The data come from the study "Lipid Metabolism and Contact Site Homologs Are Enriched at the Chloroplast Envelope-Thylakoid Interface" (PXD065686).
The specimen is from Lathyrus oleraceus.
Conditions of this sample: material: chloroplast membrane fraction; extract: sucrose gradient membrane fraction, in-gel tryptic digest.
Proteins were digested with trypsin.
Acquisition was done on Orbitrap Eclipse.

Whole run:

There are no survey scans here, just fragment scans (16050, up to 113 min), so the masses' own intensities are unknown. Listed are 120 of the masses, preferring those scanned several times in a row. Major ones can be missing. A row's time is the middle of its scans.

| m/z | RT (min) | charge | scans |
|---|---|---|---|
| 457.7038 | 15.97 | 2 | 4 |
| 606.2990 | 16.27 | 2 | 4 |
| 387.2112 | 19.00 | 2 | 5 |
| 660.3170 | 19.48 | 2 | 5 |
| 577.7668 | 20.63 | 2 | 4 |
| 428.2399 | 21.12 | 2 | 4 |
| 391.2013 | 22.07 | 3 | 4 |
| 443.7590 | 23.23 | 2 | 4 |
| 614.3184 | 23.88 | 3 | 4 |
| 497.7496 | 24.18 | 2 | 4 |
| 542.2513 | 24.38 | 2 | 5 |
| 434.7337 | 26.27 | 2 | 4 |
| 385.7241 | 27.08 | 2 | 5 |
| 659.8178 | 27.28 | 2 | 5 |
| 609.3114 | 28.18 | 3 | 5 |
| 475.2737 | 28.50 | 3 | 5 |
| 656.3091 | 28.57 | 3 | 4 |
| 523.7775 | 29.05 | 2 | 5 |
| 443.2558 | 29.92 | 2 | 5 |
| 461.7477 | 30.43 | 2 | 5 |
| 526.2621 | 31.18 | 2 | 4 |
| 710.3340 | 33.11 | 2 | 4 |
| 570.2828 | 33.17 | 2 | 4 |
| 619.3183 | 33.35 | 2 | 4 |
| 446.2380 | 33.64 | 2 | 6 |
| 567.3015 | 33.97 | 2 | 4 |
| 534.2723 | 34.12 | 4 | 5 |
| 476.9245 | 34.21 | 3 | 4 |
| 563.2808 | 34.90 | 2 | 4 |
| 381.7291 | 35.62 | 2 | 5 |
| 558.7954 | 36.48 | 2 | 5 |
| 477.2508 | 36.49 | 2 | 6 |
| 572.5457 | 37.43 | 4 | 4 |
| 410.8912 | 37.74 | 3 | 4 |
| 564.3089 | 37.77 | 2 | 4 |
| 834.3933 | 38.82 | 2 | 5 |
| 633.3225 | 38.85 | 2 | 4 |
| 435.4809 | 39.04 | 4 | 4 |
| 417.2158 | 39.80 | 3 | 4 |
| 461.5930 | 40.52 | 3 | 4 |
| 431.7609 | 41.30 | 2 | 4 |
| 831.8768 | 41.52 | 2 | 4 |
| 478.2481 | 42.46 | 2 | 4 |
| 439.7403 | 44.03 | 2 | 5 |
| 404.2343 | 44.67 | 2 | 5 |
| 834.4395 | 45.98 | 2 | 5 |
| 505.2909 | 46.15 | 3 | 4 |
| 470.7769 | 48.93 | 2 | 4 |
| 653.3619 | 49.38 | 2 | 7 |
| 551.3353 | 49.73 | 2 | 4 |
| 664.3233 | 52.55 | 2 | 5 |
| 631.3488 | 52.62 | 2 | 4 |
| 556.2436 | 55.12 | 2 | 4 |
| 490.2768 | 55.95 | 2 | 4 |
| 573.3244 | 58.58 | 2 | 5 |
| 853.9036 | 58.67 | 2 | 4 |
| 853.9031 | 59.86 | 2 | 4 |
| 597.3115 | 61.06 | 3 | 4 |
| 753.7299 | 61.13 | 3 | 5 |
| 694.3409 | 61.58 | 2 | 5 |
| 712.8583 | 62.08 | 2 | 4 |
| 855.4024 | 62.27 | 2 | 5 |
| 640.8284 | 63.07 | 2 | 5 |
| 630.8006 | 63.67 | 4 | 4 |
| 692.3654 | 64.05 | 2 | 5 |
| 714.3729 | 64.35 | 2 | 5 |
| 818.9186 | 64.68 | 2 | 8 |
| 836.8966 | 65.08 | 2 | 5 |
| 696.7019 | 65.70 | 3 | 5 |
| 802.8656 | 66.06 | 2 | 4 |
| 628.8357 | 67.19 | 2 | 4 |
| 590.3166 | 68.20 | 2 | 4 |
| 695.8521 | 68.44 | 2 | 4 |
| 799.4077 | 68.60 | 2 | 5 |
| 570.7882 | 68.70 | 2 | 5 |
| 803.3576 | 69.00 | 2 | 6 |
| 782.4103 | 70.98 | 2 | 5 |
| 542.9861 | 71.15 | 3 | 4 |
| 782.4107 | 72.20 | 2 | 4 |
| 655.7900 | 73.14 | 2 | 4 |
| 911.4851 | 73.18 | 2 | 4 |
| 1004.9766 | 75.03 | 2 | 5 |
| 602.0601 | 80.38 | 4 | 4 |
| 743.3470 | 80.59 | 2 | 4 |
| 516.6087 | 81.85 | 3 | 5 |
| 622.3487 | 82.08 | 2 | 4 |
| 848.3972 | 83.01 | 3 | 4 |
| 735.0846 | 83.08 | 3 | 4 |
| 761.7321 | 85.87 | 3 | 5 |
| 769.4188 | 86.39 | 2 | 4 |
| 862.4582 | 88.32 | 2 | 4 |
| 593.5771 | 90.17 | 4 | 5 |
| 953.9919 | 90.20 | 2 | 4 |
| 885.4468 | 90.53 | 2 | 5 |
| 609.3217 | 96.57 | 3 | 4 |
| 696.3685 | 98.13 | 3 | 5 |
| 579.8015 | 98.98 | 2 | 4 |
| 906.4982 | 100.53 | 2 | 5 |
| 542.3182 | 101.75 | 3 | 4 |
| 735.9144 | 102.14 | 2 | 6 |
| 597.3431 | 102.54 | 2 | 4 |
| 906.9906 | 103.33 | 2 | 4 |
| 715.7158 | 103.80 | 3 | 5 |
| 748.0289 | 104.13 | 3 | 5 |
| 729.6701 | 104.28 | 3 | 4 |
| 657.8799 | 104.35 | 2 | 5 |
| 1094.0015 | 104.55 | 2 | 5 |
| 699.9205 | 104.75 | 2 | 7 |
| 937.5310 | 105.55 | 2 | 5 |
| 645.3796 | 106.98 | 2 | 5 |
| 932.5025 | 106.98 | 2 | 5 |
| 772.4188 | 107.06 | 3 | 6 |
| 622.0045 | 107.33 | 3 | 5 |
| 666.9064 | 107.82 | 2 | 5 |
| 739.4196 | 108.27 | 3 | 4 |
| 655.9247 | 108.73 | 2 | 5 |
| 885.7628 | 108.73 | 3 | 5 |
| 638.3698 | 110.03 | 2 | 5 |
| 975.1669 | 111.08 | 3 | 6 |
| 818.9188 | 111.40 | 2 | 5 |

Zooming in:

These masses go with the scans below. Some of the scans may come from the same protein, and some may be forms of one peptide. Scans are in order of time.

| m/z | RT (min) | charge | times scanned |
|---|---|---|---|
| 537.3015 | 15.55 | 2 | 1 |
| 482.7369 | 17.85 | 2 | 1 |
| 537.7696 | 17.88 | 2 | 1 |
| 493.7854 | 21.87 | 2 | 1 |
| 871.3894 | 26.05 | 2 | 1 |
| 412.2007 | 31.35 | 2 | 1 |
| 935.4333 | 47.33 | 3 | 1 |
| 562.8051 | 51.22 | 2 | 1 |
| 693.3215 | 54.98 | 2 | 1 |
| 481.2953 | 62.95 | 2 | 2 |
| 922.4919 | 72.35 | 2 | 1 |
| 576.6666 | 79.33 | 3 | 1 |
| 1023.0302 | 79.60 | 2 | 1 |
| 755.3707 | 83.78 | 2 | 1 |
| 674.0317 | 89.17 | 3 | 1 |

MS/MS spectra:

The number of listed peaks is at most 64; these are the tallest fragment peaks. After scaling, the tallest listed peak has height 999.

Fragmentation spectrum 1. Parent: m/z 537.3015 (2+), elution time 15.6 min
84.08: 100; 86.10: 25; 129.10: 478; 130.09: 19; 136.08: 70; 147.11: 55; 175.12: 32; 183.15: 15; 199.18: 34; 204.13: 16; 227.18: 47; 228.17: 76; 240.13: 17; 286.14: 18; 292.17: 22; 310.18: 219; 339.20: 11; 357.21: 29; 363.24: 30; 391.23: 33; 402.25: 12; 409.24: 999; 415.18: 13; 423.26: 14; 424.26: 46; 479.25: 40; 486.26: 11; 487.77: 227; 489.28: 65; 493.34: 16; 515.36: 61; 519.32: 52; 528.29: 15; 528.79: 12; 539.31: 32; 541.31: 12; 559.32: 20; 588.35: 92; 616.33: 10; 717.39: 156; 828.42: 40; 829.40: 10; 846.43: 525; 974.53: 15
Peak labels:
* 175.12 = y1
* 402.25 = y3
* 489.28 = y4
* 588.35 = y5
* 717.39 = y6
* 846.43 = y7
* 974.53 = y8
* 487.77 = y8^2+
* 228.17 = b2
* 357.21 = b3
* 486.26 = b4
* 828.42 = y7-H2O
* 829.40 = y7-NH3
* 479.25 = y8-NH3^2+
* 339.20 = b3-H2O
* 528.29 = parent-H2O^2+
* 528.79 = parent-NH3^2+
* 84.08 = K-NH3 immonium
* 86.10 = L/I immonium
Best candidate: VKEEVSNLR
Assignment confidence: firm, 99%
Other candidates: none
From: Protein chup1 (KIW84_022918, A0A9D4YBM3)

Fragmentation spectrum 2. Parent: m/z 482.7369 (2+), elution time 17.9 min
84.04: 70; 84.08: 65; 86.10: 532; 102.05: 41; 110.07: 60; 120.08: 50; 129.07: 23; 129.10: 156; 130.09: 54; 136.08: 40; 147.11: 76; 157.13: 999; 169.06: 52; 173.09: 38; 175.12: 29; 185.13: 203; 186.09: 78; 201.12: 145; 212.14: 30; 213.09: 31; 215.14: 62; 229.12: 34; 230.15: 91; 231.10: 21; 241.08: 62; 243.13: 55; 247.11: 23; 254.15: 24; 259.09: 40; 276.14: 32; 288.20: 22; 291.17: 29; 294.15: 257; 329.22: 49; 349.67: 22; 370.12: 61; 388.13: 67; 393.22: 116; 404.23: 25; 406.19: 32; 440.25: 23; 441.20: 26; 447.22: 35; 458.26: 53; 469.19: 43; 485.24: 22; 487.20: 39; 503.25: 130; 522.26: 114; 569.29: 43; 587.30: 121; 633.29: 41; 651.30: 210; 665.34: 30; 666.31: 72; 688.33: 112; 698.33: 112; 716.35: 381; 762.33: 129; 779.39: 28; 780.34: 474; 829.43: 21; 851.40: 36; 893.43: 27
Peak labels:
* 147.11 = y1
* 294.15 = y2
* 393.22 = y3
* 522.26 = y4
* 651.30 = y5
* 780.34 = y6
* 893.43 = y7
* 447.22 = y7^2+
* 185.13 = b2
* 129.10 = y1-H2O
* 130.09 = y1-NH3
* 230.15 = y2-CH4SO
* 276.14 = y2-H2O
* 329.22 = y3-CH4SO
* 458.26 = y4-CH4SO
* 587.30 = y5-CH4SO
* 633.29 = y5-H2O
* 716.35 = y6-CH4SO
* 762.33 = y6-H2O
* 829.43 = y7-CH4SO
* 157.13 = a2
* 201.12 = internal-EV-CO
* 215.14 = internal-LE-CO
* 229.12 = internal-EV
* 231.10 = internal-EE-CO
* 241.08 = internal-EE-H2O
* 243.13 = internal-LE
* 247.11 = internal-VM[+15.9949]
* 259.09 = internal-EE
* 370.12 = internal-EEE-H2O
* 388.13 = internal-EEE
* 487.20 = internal-EEEV
* 84.04 = E-H2O immonium
* 84.08 = K-NH3 immonium
* 86.10 = L/I immonium
* 102.05 = E immonium
Best candidate: ALEEEVM[+15.9949]K
Assignment confidence: firm, 99%
Other candidates: none
From: AtTam37 zinc finger domain-containing protein (KIW84_056790, A0A9D4WZA6)

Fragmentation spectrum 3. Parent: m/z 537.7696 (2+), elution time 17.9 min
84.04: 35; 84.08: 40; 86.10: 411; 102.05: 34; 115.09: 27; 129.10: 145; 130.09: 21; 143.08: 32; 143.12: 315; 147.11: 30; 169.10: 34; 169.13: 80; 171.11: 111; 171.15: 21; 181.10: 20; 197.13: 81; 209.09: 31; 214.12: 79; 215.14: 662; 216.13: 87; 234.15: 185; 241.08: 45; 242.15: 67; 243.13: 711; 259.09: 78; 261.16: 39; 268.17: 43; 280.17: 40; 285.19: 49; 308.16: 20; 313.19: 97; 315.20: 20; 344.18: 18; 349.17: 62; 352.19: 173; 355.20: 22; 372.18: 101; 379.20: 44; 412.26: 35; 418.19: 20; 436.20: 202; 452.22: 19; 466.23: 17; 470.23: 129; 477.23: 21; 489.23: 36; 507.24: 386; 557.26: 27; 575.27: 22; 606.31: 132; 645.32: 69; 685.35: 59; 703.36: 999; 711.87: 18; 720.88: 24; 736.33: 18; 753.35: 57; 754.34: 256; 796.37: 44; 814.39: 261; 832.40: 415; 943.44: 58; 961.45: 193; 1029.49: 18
Peak labels:
* 147.11 = y1
* 234.15 = y2
* 349.17 = y3
* 436.20 = y4
* 507.24 = y5
* 606.31 = y6
* 703.36 = y7
* 352.19 = y7^2+
* 832.40 = y8
* 961.45 = y9
* 243.13 = b2
* 372.18 = b3
* 129.10 = y1-H2O
* 130.09 = y1-NH3
* 216.13 = y2-H2O
* 418.19 = y4-H2O
* 489.23 = y5-H2O
* 685.35 = y7-H2O
* 814.39 = y8-H2O
* 943.44 = y9-H2O
* 215.14 = a2
* 344.18 = a3
* 143.12 = internal-VA-CO
* 169.13 = internal-PV-CO
* 171.11 = internal-VA
* 197.13 = internal-PV
* 241.08 = internal-EE-H2O
* 259.09 = internal-EE
* 268.17 = internal-PVA
* 355.20 = internal-PVAS
* 470.23 = internal-PVASD
* 557.26 = internal-PVASDS
* 84.04 = E-H2O immonium
* 84.08 = K-NH3 immonium
* 86.10 = L/I immonium
* 102.05 = E immonium
Best candidate: IEEPVASDSK
Assignment confidence: firm, 99%
Other candidates: none
From: Uncharacterized protein (KIW84_051591, A0A9D4WMH7)

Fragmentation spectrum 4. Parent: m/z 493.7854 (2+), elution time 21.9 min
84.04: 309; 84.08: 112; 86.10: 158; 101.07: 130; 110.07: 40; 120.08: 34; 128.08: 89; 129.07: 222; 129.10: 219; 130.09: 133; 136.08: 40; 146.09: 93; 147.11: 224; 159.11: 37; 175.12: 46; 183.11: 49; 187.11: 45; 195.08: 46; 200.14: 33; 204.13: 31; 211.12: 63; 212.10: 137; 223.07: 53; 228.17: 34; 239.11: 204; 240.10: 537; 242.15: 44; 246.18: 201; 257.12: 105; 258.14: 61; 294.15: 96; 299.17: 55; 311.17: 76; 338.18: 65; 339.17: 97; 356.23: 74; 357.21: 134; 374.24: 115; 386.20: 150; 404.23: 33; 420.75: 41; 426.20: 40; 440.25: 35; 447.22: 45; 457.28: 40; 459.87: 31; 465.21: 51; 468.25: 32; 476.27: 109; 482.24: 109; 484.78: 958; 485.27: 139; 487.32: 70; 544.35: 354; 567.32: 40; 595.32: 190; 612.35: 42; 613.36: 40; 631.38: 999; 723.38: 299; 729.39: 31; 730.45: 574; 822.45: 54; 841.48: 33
Peak labels:
* 147.11 = y1
* 246.18 = y2
* 374.24 = y3
* 487.32 = y4
* 544.35 = y5
* 631.38 = y6
* 730.45 = y7
* 257.12 = b2
* 129.10 = y1-H2O
* 130.09 = y1-NH3
* 228.17 = y2-H2O
* 356.23 = y3-H2O
* 357.21 = y3-NH3
* 613.36 = y6-H2O
* 841.48 = y8-NH3
* 420.75 = y8-H2O^2+
* 239.11 = b2-H2O
* 240.10 = b2-NH3
* 338.18 = b3-H2O
* 339.17 = b3-NH3
* 426.20 = b4-NH3
* 482.24 = b5-H2O
* 595.32 = b6-H2O
* 723.38 = b7-H2O
* 822.45 = b8-H2O
* 101.07 = a1
* 484.78 = parent-H2O^2+
* 485.27 = parent-NH3^2+
* 159.11 = internal-VS-CO
* 187.11 = internal-VS
* 242.15 = internal-LQ
* 258.14 = internal-SGL
* 299.17 = internal-GLQ
* 386.20 = internal-SGLQ
* 84.04 = Q-NH3 immonium
* 84.08 = K-NH3 immonium
* 86.10 = L/I immonium
Best candidate: QQVSGLQVK
Assignment confidence: firm, 99%
Other candidates: none
From: Protein chup1 (KIW84_022918, A0A9D4YBM3)

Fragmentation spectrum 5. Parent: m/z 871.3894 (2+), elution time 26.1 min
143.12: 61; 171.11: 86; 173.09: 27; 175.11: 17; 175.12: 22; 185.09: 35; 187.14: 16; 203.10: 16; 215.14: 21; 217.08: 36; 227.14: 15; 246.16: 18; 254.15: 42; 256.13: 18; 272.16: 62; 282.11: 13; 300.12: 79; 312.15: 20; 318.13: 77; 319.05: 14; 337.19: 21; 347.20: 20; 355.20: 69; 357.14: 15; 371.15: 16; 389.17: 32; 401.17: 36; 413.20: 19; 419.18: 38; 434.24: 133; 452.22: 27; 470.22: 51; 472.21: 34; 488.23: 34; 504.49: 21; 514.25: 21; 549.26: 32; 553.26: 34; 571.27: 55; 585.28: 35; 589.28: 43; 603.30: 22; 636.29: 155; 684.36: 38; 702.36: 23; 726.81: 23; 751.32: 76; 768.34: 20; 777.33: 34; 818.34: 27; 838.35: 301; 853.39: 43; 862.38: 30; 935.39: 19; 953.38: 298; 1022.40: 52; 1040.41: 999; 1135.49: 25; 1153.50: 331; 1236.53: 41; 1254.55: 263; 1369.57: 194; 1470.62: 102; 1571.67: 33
Peak labels:
* 175.12 = y1
* 246.16 = y2
* 347.20 = y3
* 434.24 = y4
* 549.26 = y5
* 636.29 = y6
* 751.32 = y7
* 838.35 = y8
* 953.38 = y9
* 1040.41 = y10
* 1153.50 = y11
* 1254.55 = y12
* 1369.57 = y13
* 1470.62 = y14
* 1571.67 = y15
* 171.11 = b2
* 272.16 = b3
* 488.23 = b5
* 589.28 = b6
* 702.36 = b7
* 1022.40 = y10-H2O
* 1135.49 = y11-H2O
* 1236.53 = y12-H2O
* 726.81 = y14-H2O^2+
* 777.33 = y15-H2O^2+
* 254.15 = b3-H2O
* 355.20 = b4-H2O
* 470.22 = b5-H2O
* 571.27 = b6-H2O
* 684.36 = b7-H2O
* 143.12 = a2
* 862.38 = parent-H2O^2+
* 173.09 = internal-AT
* 185.09 = internal-TT-H2O
* 187.14 = internal-TL-CO
* 203.10 = internal-TT
* 215.14 = internal-TL
* 217.08 = internal-TD
* 300.12 = internal-TTD-H2O
* 318.13 = internal-TTD
* 389.17 = internal-ATTD
* 419.18 = internal-TTDT
Best candidate: VATTDTLSDSDSDSTAR
Assignment confidence: firm, 99%
Other candidates: none
From: Translation factor GUF1 homolog, chloroplastic (KIW84_051871, A0A9D4WN80)

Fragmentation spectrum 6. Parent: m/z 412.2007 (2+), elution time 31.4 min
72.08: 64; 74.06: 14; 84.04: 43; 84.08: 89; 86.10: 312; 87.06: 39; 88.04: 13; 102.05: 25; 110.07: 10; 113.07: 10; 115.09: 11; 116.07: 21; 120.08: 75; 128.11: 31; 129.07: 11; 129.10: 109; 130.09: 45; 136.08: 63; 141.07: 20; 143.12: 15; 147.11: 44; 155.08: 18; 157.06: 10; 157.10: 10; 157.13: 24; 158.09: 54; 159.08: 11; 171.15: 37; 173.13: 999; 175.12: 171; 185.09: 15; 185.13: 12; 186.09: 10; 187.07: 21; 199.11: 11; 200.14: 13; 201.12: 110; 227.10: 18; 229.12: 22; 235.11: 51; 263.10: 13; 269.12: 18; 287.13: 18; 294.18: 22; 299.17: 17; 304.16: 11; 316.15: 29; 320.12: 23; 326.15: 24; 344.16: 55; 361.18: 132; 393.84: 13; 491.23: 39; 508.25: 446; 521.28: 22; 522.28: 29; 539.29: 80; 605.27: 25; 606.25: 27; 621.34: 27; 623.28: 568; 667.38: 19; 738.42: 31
Peak labels:
* 175.12 = y1
* 304.16 = y2
* 361.18 = y3
* 508.25 = y4
* 623.28 = y5
* 201.12 = b2
* 316.15 = b3
* 158.09 = y1-NH3
* 287.13 = y2-NH3
* 344.16 = y3-NH3
* 491.23 = y4-NH3
* 605.27 = y5-H2O
* 606.25 = y5-NH3
* 173.13 = a2
* 159.08 = internal-GE-CO
* 187.07 = internal-GE
* 229.12 = internal-LD
* 235.11 = internal-DF-CO
* 263.10 = internal-DF
* 320.12 = internal-DFG
* 84.04 = E-H2O immonium
* 86.10 = L/I immonium
* 88.04 = D immonium
* 102.05 = E immonium
* 120.08 = F immonium
Best candidate: SLDFGER
Assignment confidence: firm, 99%
Other candidates: none
From: 60S ribosomal protein L8-3 (KIW84_033644, A0A9D4XWB9)

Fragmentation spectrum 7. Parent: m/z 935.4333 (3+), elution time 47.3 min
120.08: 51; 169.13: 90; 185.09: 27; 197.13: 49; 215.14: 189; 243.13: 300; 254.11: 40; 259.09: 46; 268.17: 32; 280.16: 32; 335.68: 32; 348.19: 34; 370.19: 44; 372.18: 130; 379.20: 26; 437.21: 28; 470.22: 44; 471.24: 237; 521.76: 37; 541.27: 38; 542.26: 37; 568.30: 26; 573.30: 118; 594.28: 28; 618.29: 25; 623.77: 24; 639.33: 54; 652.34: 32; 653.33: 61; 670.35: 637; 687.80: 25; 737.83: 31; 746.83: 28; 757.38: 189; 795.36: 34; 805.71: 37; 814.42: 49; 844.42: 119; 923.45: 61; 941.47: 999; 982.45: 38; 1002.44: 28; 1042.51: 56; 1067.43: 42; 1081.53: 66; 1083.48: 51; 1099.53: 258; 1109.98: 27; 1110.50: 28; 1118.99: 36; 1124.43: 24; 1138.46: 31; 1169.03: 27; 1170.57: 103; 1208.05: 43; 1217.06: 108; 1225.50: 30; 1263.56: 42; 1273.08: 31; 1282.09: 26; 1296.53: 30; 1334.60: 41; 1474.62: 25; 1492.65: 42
Compared with scan 3, the neutral mass is about 1729.75 Da heavier. The peaks in common include scan 3's b2 and b3. Moved by the same mass, divided by the ion's charge: scan 3's y7^2+ to 1217.06 (y25^2+ here).
Peak labels:
* 348.19 = y3
* 573.30 = y6
* 670.35 = y7
* 335.68 = y7^2+
* 757.38 = y8
* 379.20 = y8^2+
* 844.42 = y9
* 941.47 = y10
* 471.24 = y10^2+
* 1042.51 = y11
* 521.76 = y11^2+
* 1099.53 = y12
* 1170.57 = y13
* 982.45 = y20^2+
* 1083.48 = y22^2+
* 1118.99 = y23^2+
* 1217.06 = y25^2+
* 243.13 = b2
* 372.18 = b3
* 568.30 = b5
* 639.33 = b6
* 652.34 = y7-H2O
* 653.33 = y7-NH3
* 370.19 = y8-H2O^2+
* 923.45 = y10-H2O
* 1081.53 = y12-H2O
* 541.27 = y12-H2O^2+
* 1208.05 = y25-H2O^2+
* 1273.08 = y26-NH3^2+
* 215.14 = a2
* 169.13 = internal-PV-CO
* 185.09 = internal-PS
* 197.13 = internal-PV
* 259.09 = internal-EE
* 268.17 = internal-PVA
* 437.21 = internal-PPGAN
* 470.22 = internal-PVASD
* 120.08 = F immonium
Best candidate: IEEPVASDSKSDDNFAGTPSSPPGANSK
Assignment confidence: firm, 99%
Other candidates: none
From: Uncharacterized protein (KIW84_051591, A0A9D4WMH7)

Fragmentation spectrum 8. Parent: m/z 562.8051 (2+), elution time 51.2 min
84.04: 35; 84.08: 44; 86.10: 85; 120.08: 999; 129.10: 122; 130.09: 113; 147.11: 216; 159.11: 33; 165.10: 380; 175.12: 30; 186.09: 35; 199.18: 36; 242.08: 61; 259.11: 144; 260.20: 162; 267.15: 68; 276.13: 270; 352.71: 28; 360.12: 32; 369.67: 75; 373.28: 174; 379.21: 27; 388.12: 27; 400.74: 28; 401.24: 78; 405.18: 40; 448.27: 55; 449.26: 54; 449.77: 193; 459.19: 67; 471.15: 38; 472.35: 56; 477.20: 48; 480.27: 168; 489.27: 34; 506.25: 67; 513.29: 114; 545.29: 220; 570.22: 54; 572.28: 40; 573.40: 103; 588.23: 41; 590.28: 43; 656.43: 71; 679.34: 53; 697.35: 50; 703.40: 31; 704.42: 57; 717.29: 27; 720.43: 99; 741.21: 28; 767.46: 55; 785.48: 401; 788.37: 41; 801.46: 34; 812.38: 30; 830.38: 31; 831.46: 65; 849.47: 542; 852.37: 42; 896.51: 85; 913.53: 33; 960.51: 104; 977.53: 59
Peak labels:
* 147.11 = y1
* 260.20 = y2
* 373.28 = y3
* 472.35 = y4
* 573.40 = y5
* 720.43 = y6
* 849.47 = y7
* 977.53 = y8
* 489.27 = y8^2+
* 276.13 = b2
* 405.18 = b3
* 129.10 = y1-H2O
* 130.09 = y1-NH3
* 656.43 = y6-CH4SO
* 703.40 = y6-NH3
* 785.48 = y7-CH4SO
* 831.46 = y7-H2O
* 913.53 = y8-CH4SO
* 480.27 = y8-H2O^2+
* 259.11 = b2-NH3
* 477.20 = internal-EM[+15.9949]TV
* 84.04 = E-H2O immonium
* 84.08 = K-NH3 immonium
* 86.10 = L/I immonium
* 120.08 = F immonium
Best candidate: FQEM[+15.9949]TVLLK
Assignment confidence: firm, 99%
Other candidates: none
From: AtTam37 zinc finger domain-containing protein (KIW84_056790, A0A9D4WZA6)

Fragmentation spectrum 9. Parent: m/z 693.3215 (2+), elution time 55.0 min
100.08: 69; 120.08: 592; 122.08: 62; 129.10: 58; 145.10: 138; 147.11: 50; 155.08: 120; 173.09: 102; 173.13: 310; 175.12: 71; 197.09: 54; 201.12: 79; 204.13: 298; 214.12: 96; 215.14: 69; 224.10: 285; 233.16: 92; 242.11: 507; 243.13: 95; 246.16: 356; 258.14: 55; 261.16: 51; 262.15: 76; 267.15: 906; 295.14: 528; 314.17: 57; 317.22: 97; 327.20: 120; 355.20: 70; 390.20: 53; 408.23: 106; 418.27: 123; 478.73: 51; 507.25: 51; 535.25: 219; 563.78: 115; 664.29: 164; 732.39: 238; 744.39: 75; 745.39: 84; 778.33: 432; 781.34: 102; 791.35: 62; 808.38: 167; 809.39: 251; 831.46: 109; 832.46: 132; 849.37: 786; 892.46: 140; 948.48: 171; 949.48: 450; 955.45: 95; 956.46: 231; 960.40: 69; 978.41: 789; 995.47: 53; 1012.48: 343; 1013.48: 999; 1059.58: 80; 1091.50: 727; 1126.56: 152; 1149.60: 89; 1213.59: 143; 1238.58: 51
Peak labels:
* 175.12 = y1
* 246.16 = y2
* 535.25 = y5
* 664.29 = y6
* 778.33 = y7
* 849.37 = y8
* 978.41 = y9
* 1091.50 = y10
* 1238.58 = y11
* 295.14 = b2
* 408.23 = b3
* 960.40 = y9-H2O
* 267.15 = a2
* 215.14 = internal-LE-CO
* 233.16 = internal-FL-CO
* 243.13 = internal-LE
* 261.16 = internal-FL
* 314.17 = internal-LEA
* 390.20 = internal-FLE
* 120.08 = F immonium
Best candidate: FFLEANESSDAR
Assignment confidence: firm, 99%
Other candidates: none
From: Uncharacterized protein (KIW84_051591, A0A9D4WMH7)
Likely co-fragmented peptide: ATSLGFDM[+15.9949]QTLGK, 2+, precursor 692.84. Ions: y1 147.11, b2 173.09, y2 204.13, y3 317.22, y4 418.27, y7 808.38, y8 955.45, y9 1012.48

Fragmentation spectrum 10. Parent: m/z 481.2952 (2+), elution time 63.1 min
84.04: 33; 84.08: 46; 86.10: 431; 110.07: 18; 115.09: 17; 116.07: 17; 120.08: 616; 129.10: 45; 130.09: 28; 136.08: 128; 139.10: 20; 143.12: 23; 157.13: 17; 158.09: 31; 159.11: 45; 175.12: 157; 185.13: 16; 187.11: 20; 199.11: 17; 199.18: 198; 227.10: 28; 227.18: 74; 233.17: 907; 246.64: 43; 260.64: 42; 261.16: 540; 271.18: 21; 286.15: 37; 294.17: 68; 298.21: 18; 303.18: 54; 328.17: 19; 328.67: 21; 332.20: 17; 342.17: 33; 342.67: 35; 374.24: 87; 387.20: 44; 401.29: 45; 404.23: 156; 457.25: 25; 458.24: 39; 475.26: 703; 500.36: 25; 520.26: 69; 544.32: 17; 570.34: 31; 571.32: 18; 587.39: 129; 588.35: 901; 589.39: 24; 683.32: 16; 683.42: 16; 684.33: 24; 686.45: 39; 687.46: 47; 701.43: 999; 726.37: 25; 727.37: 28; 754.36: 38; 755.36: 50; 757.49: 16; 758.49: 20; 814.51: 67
Peak labels:
* 175.12 = y1
* 303.18 = y3
* 404.23 = y4
* 475.26 = y5
* 588.35 = y6
* 701.43 = y7
* 814.51 = y8
* 261.16 = b2
* 374.24 = b3
* 158.09 = y1-NH3
* 286.15 = y3-NH3
* 387.20 = y4-NH3
* 457.25 = y5-H2O
* 458.24 = y5-NH3
* 570.34 = y6-H2O
* 571.32 = y6-NH3
* 683.42 = y7-H2O
* 233.17 = a2
* 157.13 = internal-IA-CO
* 185.13 = internal-IA
* 199.18 = internal-LI-CO
* 227.18 = internal-LI
* 298.21 = internal-IIA
* 86.10 = L/I immonium
* 120.08 = F immonium
Best candidate: FLIIATGAR
Assignment confidence: firm, 99%
Other candidates: none
From: monodehydroascorbate reductase (NADH) (KIW84_035069, A0A9D5B5F5)
Likely co-fragmented peptide: RHPEYAVSVLLR, 3+, precursor 480.61. Ions: b2 294.17, y3 401.29, y4 500.36, b4 520.26, y5 587.39, y6 686.45, b6 754.36, y7 757.49

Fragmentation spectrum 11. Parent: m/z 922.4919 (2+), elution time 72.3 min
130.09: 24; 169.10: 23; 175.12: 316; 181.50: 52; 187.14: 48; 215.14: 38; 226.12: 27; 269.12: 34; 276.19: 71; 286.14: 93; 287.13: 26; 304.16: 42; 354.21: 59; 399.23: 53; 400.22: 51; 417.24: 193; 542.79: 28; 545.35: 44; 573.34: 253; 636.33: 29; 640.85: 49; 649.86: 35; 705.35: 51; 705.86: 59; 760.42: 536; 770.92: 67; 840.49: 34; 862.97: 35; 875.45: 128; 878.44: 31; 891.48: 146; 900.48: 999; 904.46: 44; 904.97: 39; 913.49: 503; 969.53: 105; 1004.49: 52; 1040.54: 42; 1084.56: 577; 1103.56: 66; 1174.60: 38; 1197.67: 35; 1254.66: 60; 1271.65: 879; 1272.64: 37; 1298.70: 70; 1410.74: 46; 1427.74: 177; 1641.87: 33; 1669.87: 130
Peak labels:
* 175.12 = y1
* 304.16 = y2
* 417.24 = y3
* 760.42 = y6
* 875.45 = y7
* 1004.49 = y8
* 1103.56 = y9
* 1174.60 = y10
* 1271.65 = y11
* 636.33 = y11^2+
* 1641.87 = y14
* 573.34 = b5
* 840.49 = b8
* 969.53 = b9
* 1084.56 = b10
* 542.79 = b10^2+
* 1197.67 = b11
* 1298.70 = b12
* 649.86 = b12^2+
* 1427.74 = b13
* 770.92 = b14^2+
* 1669.87 = b15
* 287.13 = y2-NH3
* 400.22 = y3-NH3
* 862.97 = y15-H2O^2+
* 286.14 = b3-H2O
* 399.23 = b4-H2O
* 640.85 = b12-H2O^2+
* 1410.74 = b13-NH3
* 705.35 = b13-H2O^2+
* 705.86 = b13-NH3^2+
* 913.49 = parent-H2O^2+
* 169.10 = internal-PA
* 187.14 = internal-TL-CO
* 215.14 = internal-TL
Best candidate: TTTLRPAVEDLTELER
Assignment confidence: firm, 99%
Other candidates: none
From: monodehydroascorbate reductase (NADH) (KIW84_035069, A0A9D5B5F5)

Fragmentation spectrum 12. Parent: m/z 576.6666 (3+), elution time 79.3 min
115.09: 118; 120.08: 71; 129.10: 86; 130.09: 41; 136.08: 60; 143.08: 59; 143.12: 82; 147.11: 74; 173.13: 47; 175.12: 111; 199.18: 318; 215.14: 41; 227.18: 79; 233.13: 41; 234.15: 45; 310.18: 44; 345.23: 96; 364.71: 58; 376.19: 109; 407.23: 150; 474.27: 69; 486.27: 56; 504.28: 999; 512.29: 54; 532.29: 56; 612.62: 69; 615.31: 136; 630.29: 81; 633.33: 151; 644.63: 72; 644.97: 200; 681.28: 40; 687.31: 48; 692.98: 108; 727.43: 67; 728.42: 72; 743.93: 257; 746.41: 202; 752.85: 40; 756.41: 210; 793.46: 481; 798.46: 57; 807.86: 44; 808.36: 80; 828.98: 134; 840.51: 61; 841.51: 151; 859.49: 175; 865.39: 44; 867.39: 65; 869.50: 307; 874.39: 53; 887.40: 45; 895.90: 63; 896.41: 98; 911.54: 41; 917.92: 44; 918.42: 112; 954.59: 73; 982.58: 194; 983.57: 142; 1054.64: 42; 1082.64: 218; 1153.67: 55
Peak labels:
* 147.11 = y1
* 310.18 = y2
* 407.23 = y3
* 504.28 = y4
* 633.33 = y5
* 746.41 = y6
* 859.49 = y7
* 743.93 = y12^2+
* 793.46 = y13^2+
* 828.98 = y14^2+
* 143.08 = b2
* 512.29 = b5
* 756.41 = b7
* 869.50 = b8
* 982.58 = b9
* 129.10 = y1-H2O
* 130.09 = y1-NH3
* 486.27 = y4-H2O
* 615.31 = y5-H2O
* 115.09 = a2
* 728.42 = a7
* 841.51 = a8
* 954.59 = a9
* 199.18 = internal-LL-CO
* 227.18 = internal-LL
* 120.08 = F immonium
* 136.08 = Y immonium
Best candidate: AAVNRPFLLIEPPYK
Assignment confidence: firm, 99%
Other candidates: none
From: Uncharacterized protein (KIW84_051591, A0A9D4WMH7)

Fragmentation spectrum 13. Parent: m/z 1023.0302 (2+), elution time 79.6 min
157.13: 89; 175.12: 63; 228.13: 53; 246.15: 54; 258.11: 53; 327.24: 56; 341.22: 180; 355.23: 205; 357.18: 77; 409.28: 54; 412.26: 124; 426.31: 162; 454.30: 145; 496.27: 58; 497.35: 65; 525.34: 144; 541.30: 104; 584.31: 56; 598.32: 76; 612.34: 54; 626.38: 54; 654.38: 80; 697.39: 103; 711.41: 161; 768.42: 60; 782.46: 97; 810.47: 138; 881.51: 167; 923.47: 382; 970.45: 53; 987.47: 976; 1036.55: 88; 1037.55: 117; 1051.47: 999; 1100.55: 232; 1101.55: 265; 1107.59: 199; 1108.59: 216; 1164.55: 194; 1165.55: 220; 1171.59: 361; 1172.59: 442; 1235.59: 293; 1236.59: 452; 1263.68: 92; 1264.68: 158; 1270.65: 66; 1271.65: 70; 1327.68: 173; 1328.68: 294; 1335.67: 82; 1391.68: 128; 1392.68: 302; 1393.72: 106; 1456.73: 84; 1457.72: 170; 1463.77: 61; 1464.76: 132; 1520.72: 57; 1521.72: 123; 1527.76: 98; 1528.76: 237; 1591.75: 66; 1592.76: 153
Peak labels:
* 175.12 = y1
* 246.15 = y2
* 1051.47 = y9
* 1164.55 = y10
* 1235.59 = y11
* 1391.68 = y13
* 1520.72 = y14
* 1591.75 = y15
* 355.23 = b4
* 454.30 = b5
* 525.34 = b6
* 654.38 = b7
* 711.41 = b8
* 810.47 = b9
* 881.51 = b10
* 987.47 = y9-CH4SO
* 1100.55 = y10-CH4SO
* 1171.59 = y11-CH4SO
* 1270.65 = y12-CH4SO
* 1327.68 = y13-CH4SO
* 1456.73 = y14-CH4SO
* 1527.76 = y15-CH4SO
* 157.13 = a2
* 327.24 = a4
* 426.31 = a5
* 497.35 = a6
* 228.13 = internal-GVA
* 258.11 = internal-AEG
* 341.22 = internal-LGVA
* 357.18 = internal-GVAE
* 1101.55 = y10-CH4SO isotope
* 1165.55 = y10 isotope
* 1172.59 = y11-CH4SO isotope
* 1271.65 = y12-CH4SO isotope
Best candidate: ALLGVAEGVALPSM[+15.9949]NNM[+15.9949]VAR
Assignment confidence: firm, 99%
Other candidates: none
From: Anion transporter 4 (KIW84_021909, A0A9D4YAD3)

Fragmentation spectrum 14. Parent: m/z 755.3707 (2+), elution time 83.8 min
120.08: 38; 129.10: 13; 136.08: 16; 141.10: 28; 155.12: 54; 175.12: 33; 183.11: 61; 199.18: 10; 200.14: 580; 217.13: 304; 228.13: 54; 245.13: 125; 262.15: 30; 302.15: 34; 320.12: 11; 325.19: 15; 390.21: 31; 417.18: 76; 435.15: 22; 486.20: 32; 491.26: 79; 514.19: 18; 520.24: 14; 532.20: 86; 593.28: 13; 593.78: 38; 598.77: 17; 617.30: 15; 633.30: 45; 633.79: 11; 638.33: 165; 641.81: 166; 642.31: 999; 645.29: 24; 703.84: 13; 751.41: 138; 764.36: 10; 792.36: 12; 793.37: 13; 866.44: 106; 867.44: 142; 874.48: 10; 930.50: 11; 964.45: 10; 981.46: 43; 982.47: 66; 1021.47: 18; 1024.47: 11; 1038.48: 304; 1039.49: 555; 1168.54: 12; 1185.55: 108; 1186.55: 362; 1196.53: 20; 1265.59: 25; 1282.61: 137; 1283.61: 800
Peak labels:
* 175.12 = y1
* 262.15 = y2
* 390.21 = y3
* 491.26 = y4
* 638.33 = y5
* 751.41 = y6
* 866.44 = y7
* 981.46 = y8
* 1038.48 = y9
* 1185.55 = y10
* 593.28 = y10^2+
* 1282.61 = y11
* 641.81 = y11^2+
* 228.13 = b2
* 325.19 = b3
* 1265.59 = y11-NH3
* 200.14 = a2
* 302.15 = internal-PFG
* 320.12 = internal-FGD
* 417.18 = internal-PFGD
* 435.15 = internal-FGDD
* 532.20 = internal-PFGDD
* 645.29 = internal-PFGDDI
* 120.08 = F immonium
Best candidate: NIPFGDDIFTQSR
Assignment confidence: firm, 99%
Other candidates: none
From: Uncharacterized protein (KIW84_051591, A0A9D4WMH7)

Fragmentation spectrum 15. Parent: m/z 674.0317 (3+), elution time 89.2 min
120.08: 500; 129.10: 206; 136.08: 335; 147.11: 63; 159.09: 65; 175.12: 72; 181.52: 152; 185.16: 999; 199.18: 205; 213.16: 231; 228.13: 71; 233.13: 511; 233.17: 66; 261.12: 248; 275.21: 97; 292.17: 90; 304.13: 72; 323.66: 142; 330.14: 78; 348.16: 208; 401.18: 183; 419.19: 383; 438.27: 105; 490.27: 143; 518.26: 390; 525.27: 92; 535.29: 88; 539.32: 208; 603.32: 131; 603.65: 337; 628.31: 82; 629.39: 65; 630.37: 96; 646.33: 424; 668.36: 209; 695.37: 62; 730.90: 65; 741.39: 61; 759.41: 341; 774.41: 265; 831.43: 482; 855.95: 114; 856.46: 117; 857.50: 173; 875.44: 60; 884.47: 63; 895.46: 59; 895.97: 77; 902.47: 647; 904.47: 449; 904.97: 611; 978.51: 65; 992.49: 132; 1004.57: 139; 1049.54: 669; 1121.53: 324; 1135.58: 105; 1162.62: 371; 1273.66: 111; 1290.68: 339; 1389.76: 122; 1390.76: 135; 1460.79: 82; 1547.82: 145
Peak labels:
* 147.11 = y1
* 275.21 = y2
* 438.27 = y3
* 539.32 = y4
* 668.36 = y5
* 831.43 = y6
* 902.47 = y7
* 1049.54 = y8
* 525.27 = y8^2+
* 1162.62 = y9
* 1290.68 = y10
* 1389.76 = y11
* 695.37 = y11^2+
* 1460.79 = y12
* 730.90 = y12^2+
* 1547.82 = y13
* 774.41 = y13^2+
* 855.95 = y14^2+
* 904.47 = y15^2+
* 603.32 = y15^3+
* 213.16 = b2
* 129.10 = y1-H2O
* 884.47 = y7-H2O
* 1273.66 = y10-NH3
* 895.46 = y15-H2O^2+
* 895.97 = y15-NH3^2+
* 185.16 = a2
* 228.13 = internal-VQ
* 233.13 = internal-PY-CO
* 261.12 = internal-PY
* 292.17 = internal-YK
* 348.16 = internal-PYS
* 419.19 = internal-PYSA
* 518.26 = internal-PYSAV
* 646.33 = internal-PYSAVQ
* 120.08 = F immonium
* 136.08 = Y immonium
* 904.97 = y15^2+ isotope
* 1390.76 = y11 isotope
Best candidate: VIPYSAVQLFAYETYKK
Assignment confidence: firm, 99%
Other candidates: none
From: Uncharacterized protein (KIW84_034204, A0A9D4Y2V5)

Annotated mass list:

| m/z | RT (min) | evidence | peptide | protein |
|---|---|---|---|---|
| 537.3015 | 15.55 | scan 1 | VKEEVSNLR | Protein chup1 (A0A9D4YBM3) |
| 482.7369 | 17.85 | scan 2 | ALEEEVM[+15.9949]K | AtTam37 zinc finger domain-containing protein (A0A9D4WZA6) |
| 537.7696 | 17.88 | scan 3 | IEEPVASDSK | Uncharacterized protein (A0A9D4WMH7) |
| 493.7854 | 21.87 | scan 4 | QQVSGLQVK | Protein chup1 (A0A9D4YBM3) |
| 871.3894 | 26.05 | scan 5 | VATTDTLSDSDSDSTAR | Translation factor GUF1 homolog, chloroplastic (A0A9D4WN80) |
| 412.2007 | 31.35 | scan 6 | SLDFGER | 60S ribosomal protein L8-3 (A0A9D4XWB9) |
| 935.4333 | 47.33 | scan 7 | IEEPVASDSKSDDNFAGTPSSPPGANSK | Uncharacterized protein (A0A9D4WMH7) |
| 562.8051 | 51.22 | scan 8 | FQEM[+15.9949]TVLLK | AtTam37 zinc finger domain-containing protein (A0A9D4WZA6) |
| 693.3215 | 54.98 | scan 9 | FFLEANESSDAR | Uncharacterized protein (A0A9D4WMH7) |
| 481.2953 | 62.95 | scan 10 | FLIIATGAR | monodehydroascorbate reductase (NADH) (A0A9D5B5F5) |
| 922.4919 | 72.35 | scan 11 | TTTLRPAVEDLTELER | monodehydroascorbate reductase (NADH) (A0A9D5B5F5) |
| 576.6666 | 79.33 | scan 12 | AAVNRPFLLIEPPYK | Uncharacterized protein (A0A9D4WMH7) |
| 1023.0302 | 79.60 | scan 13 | ALLGVAEGVALPSM[+15.9949]NNM[+15.9949]VAR | Anion transporter 4 (A0A9D4YAD3) |
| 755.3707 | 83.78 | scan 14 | NIPFGDDIFTQSR | Uncharacterized protein (A0A9D4WMH7) |
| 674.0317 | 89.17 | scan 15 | VIPYSAVQLFAYETYKK | Uncharacterized protein (A0A9D4Y2V5) |

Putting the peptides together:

- Scans 1 and 4: 2 peptides of Protein chup1 (KIW84_022918, A0A9D4YBM3). These scans cover residues 239-247 and 315-323 of its 988 residues.
- Scans 2 and 8: 2 peptides of AtTam37 zinc finger domain-containing protein (KIW84_056790, A0A9D4WZA6). These scans cover residues 307-314 and 347-355 of its 472 residues.
- Scans 3, 7, 9, 12 and 14: 5 peptides of Uncharacterized protein (KIW84_051591, A0A9D4WMH7). These scans cover residues 232-243, 480-507 and 531-558 of its 687 residues.
- Scans 10 and 11: 2 peptides of monodehydroascorbate reductase (NADH) (KIW84_035069, A0A9D5B5F5). These scans cover residues 116-124 and 404-419 of its 483 residues.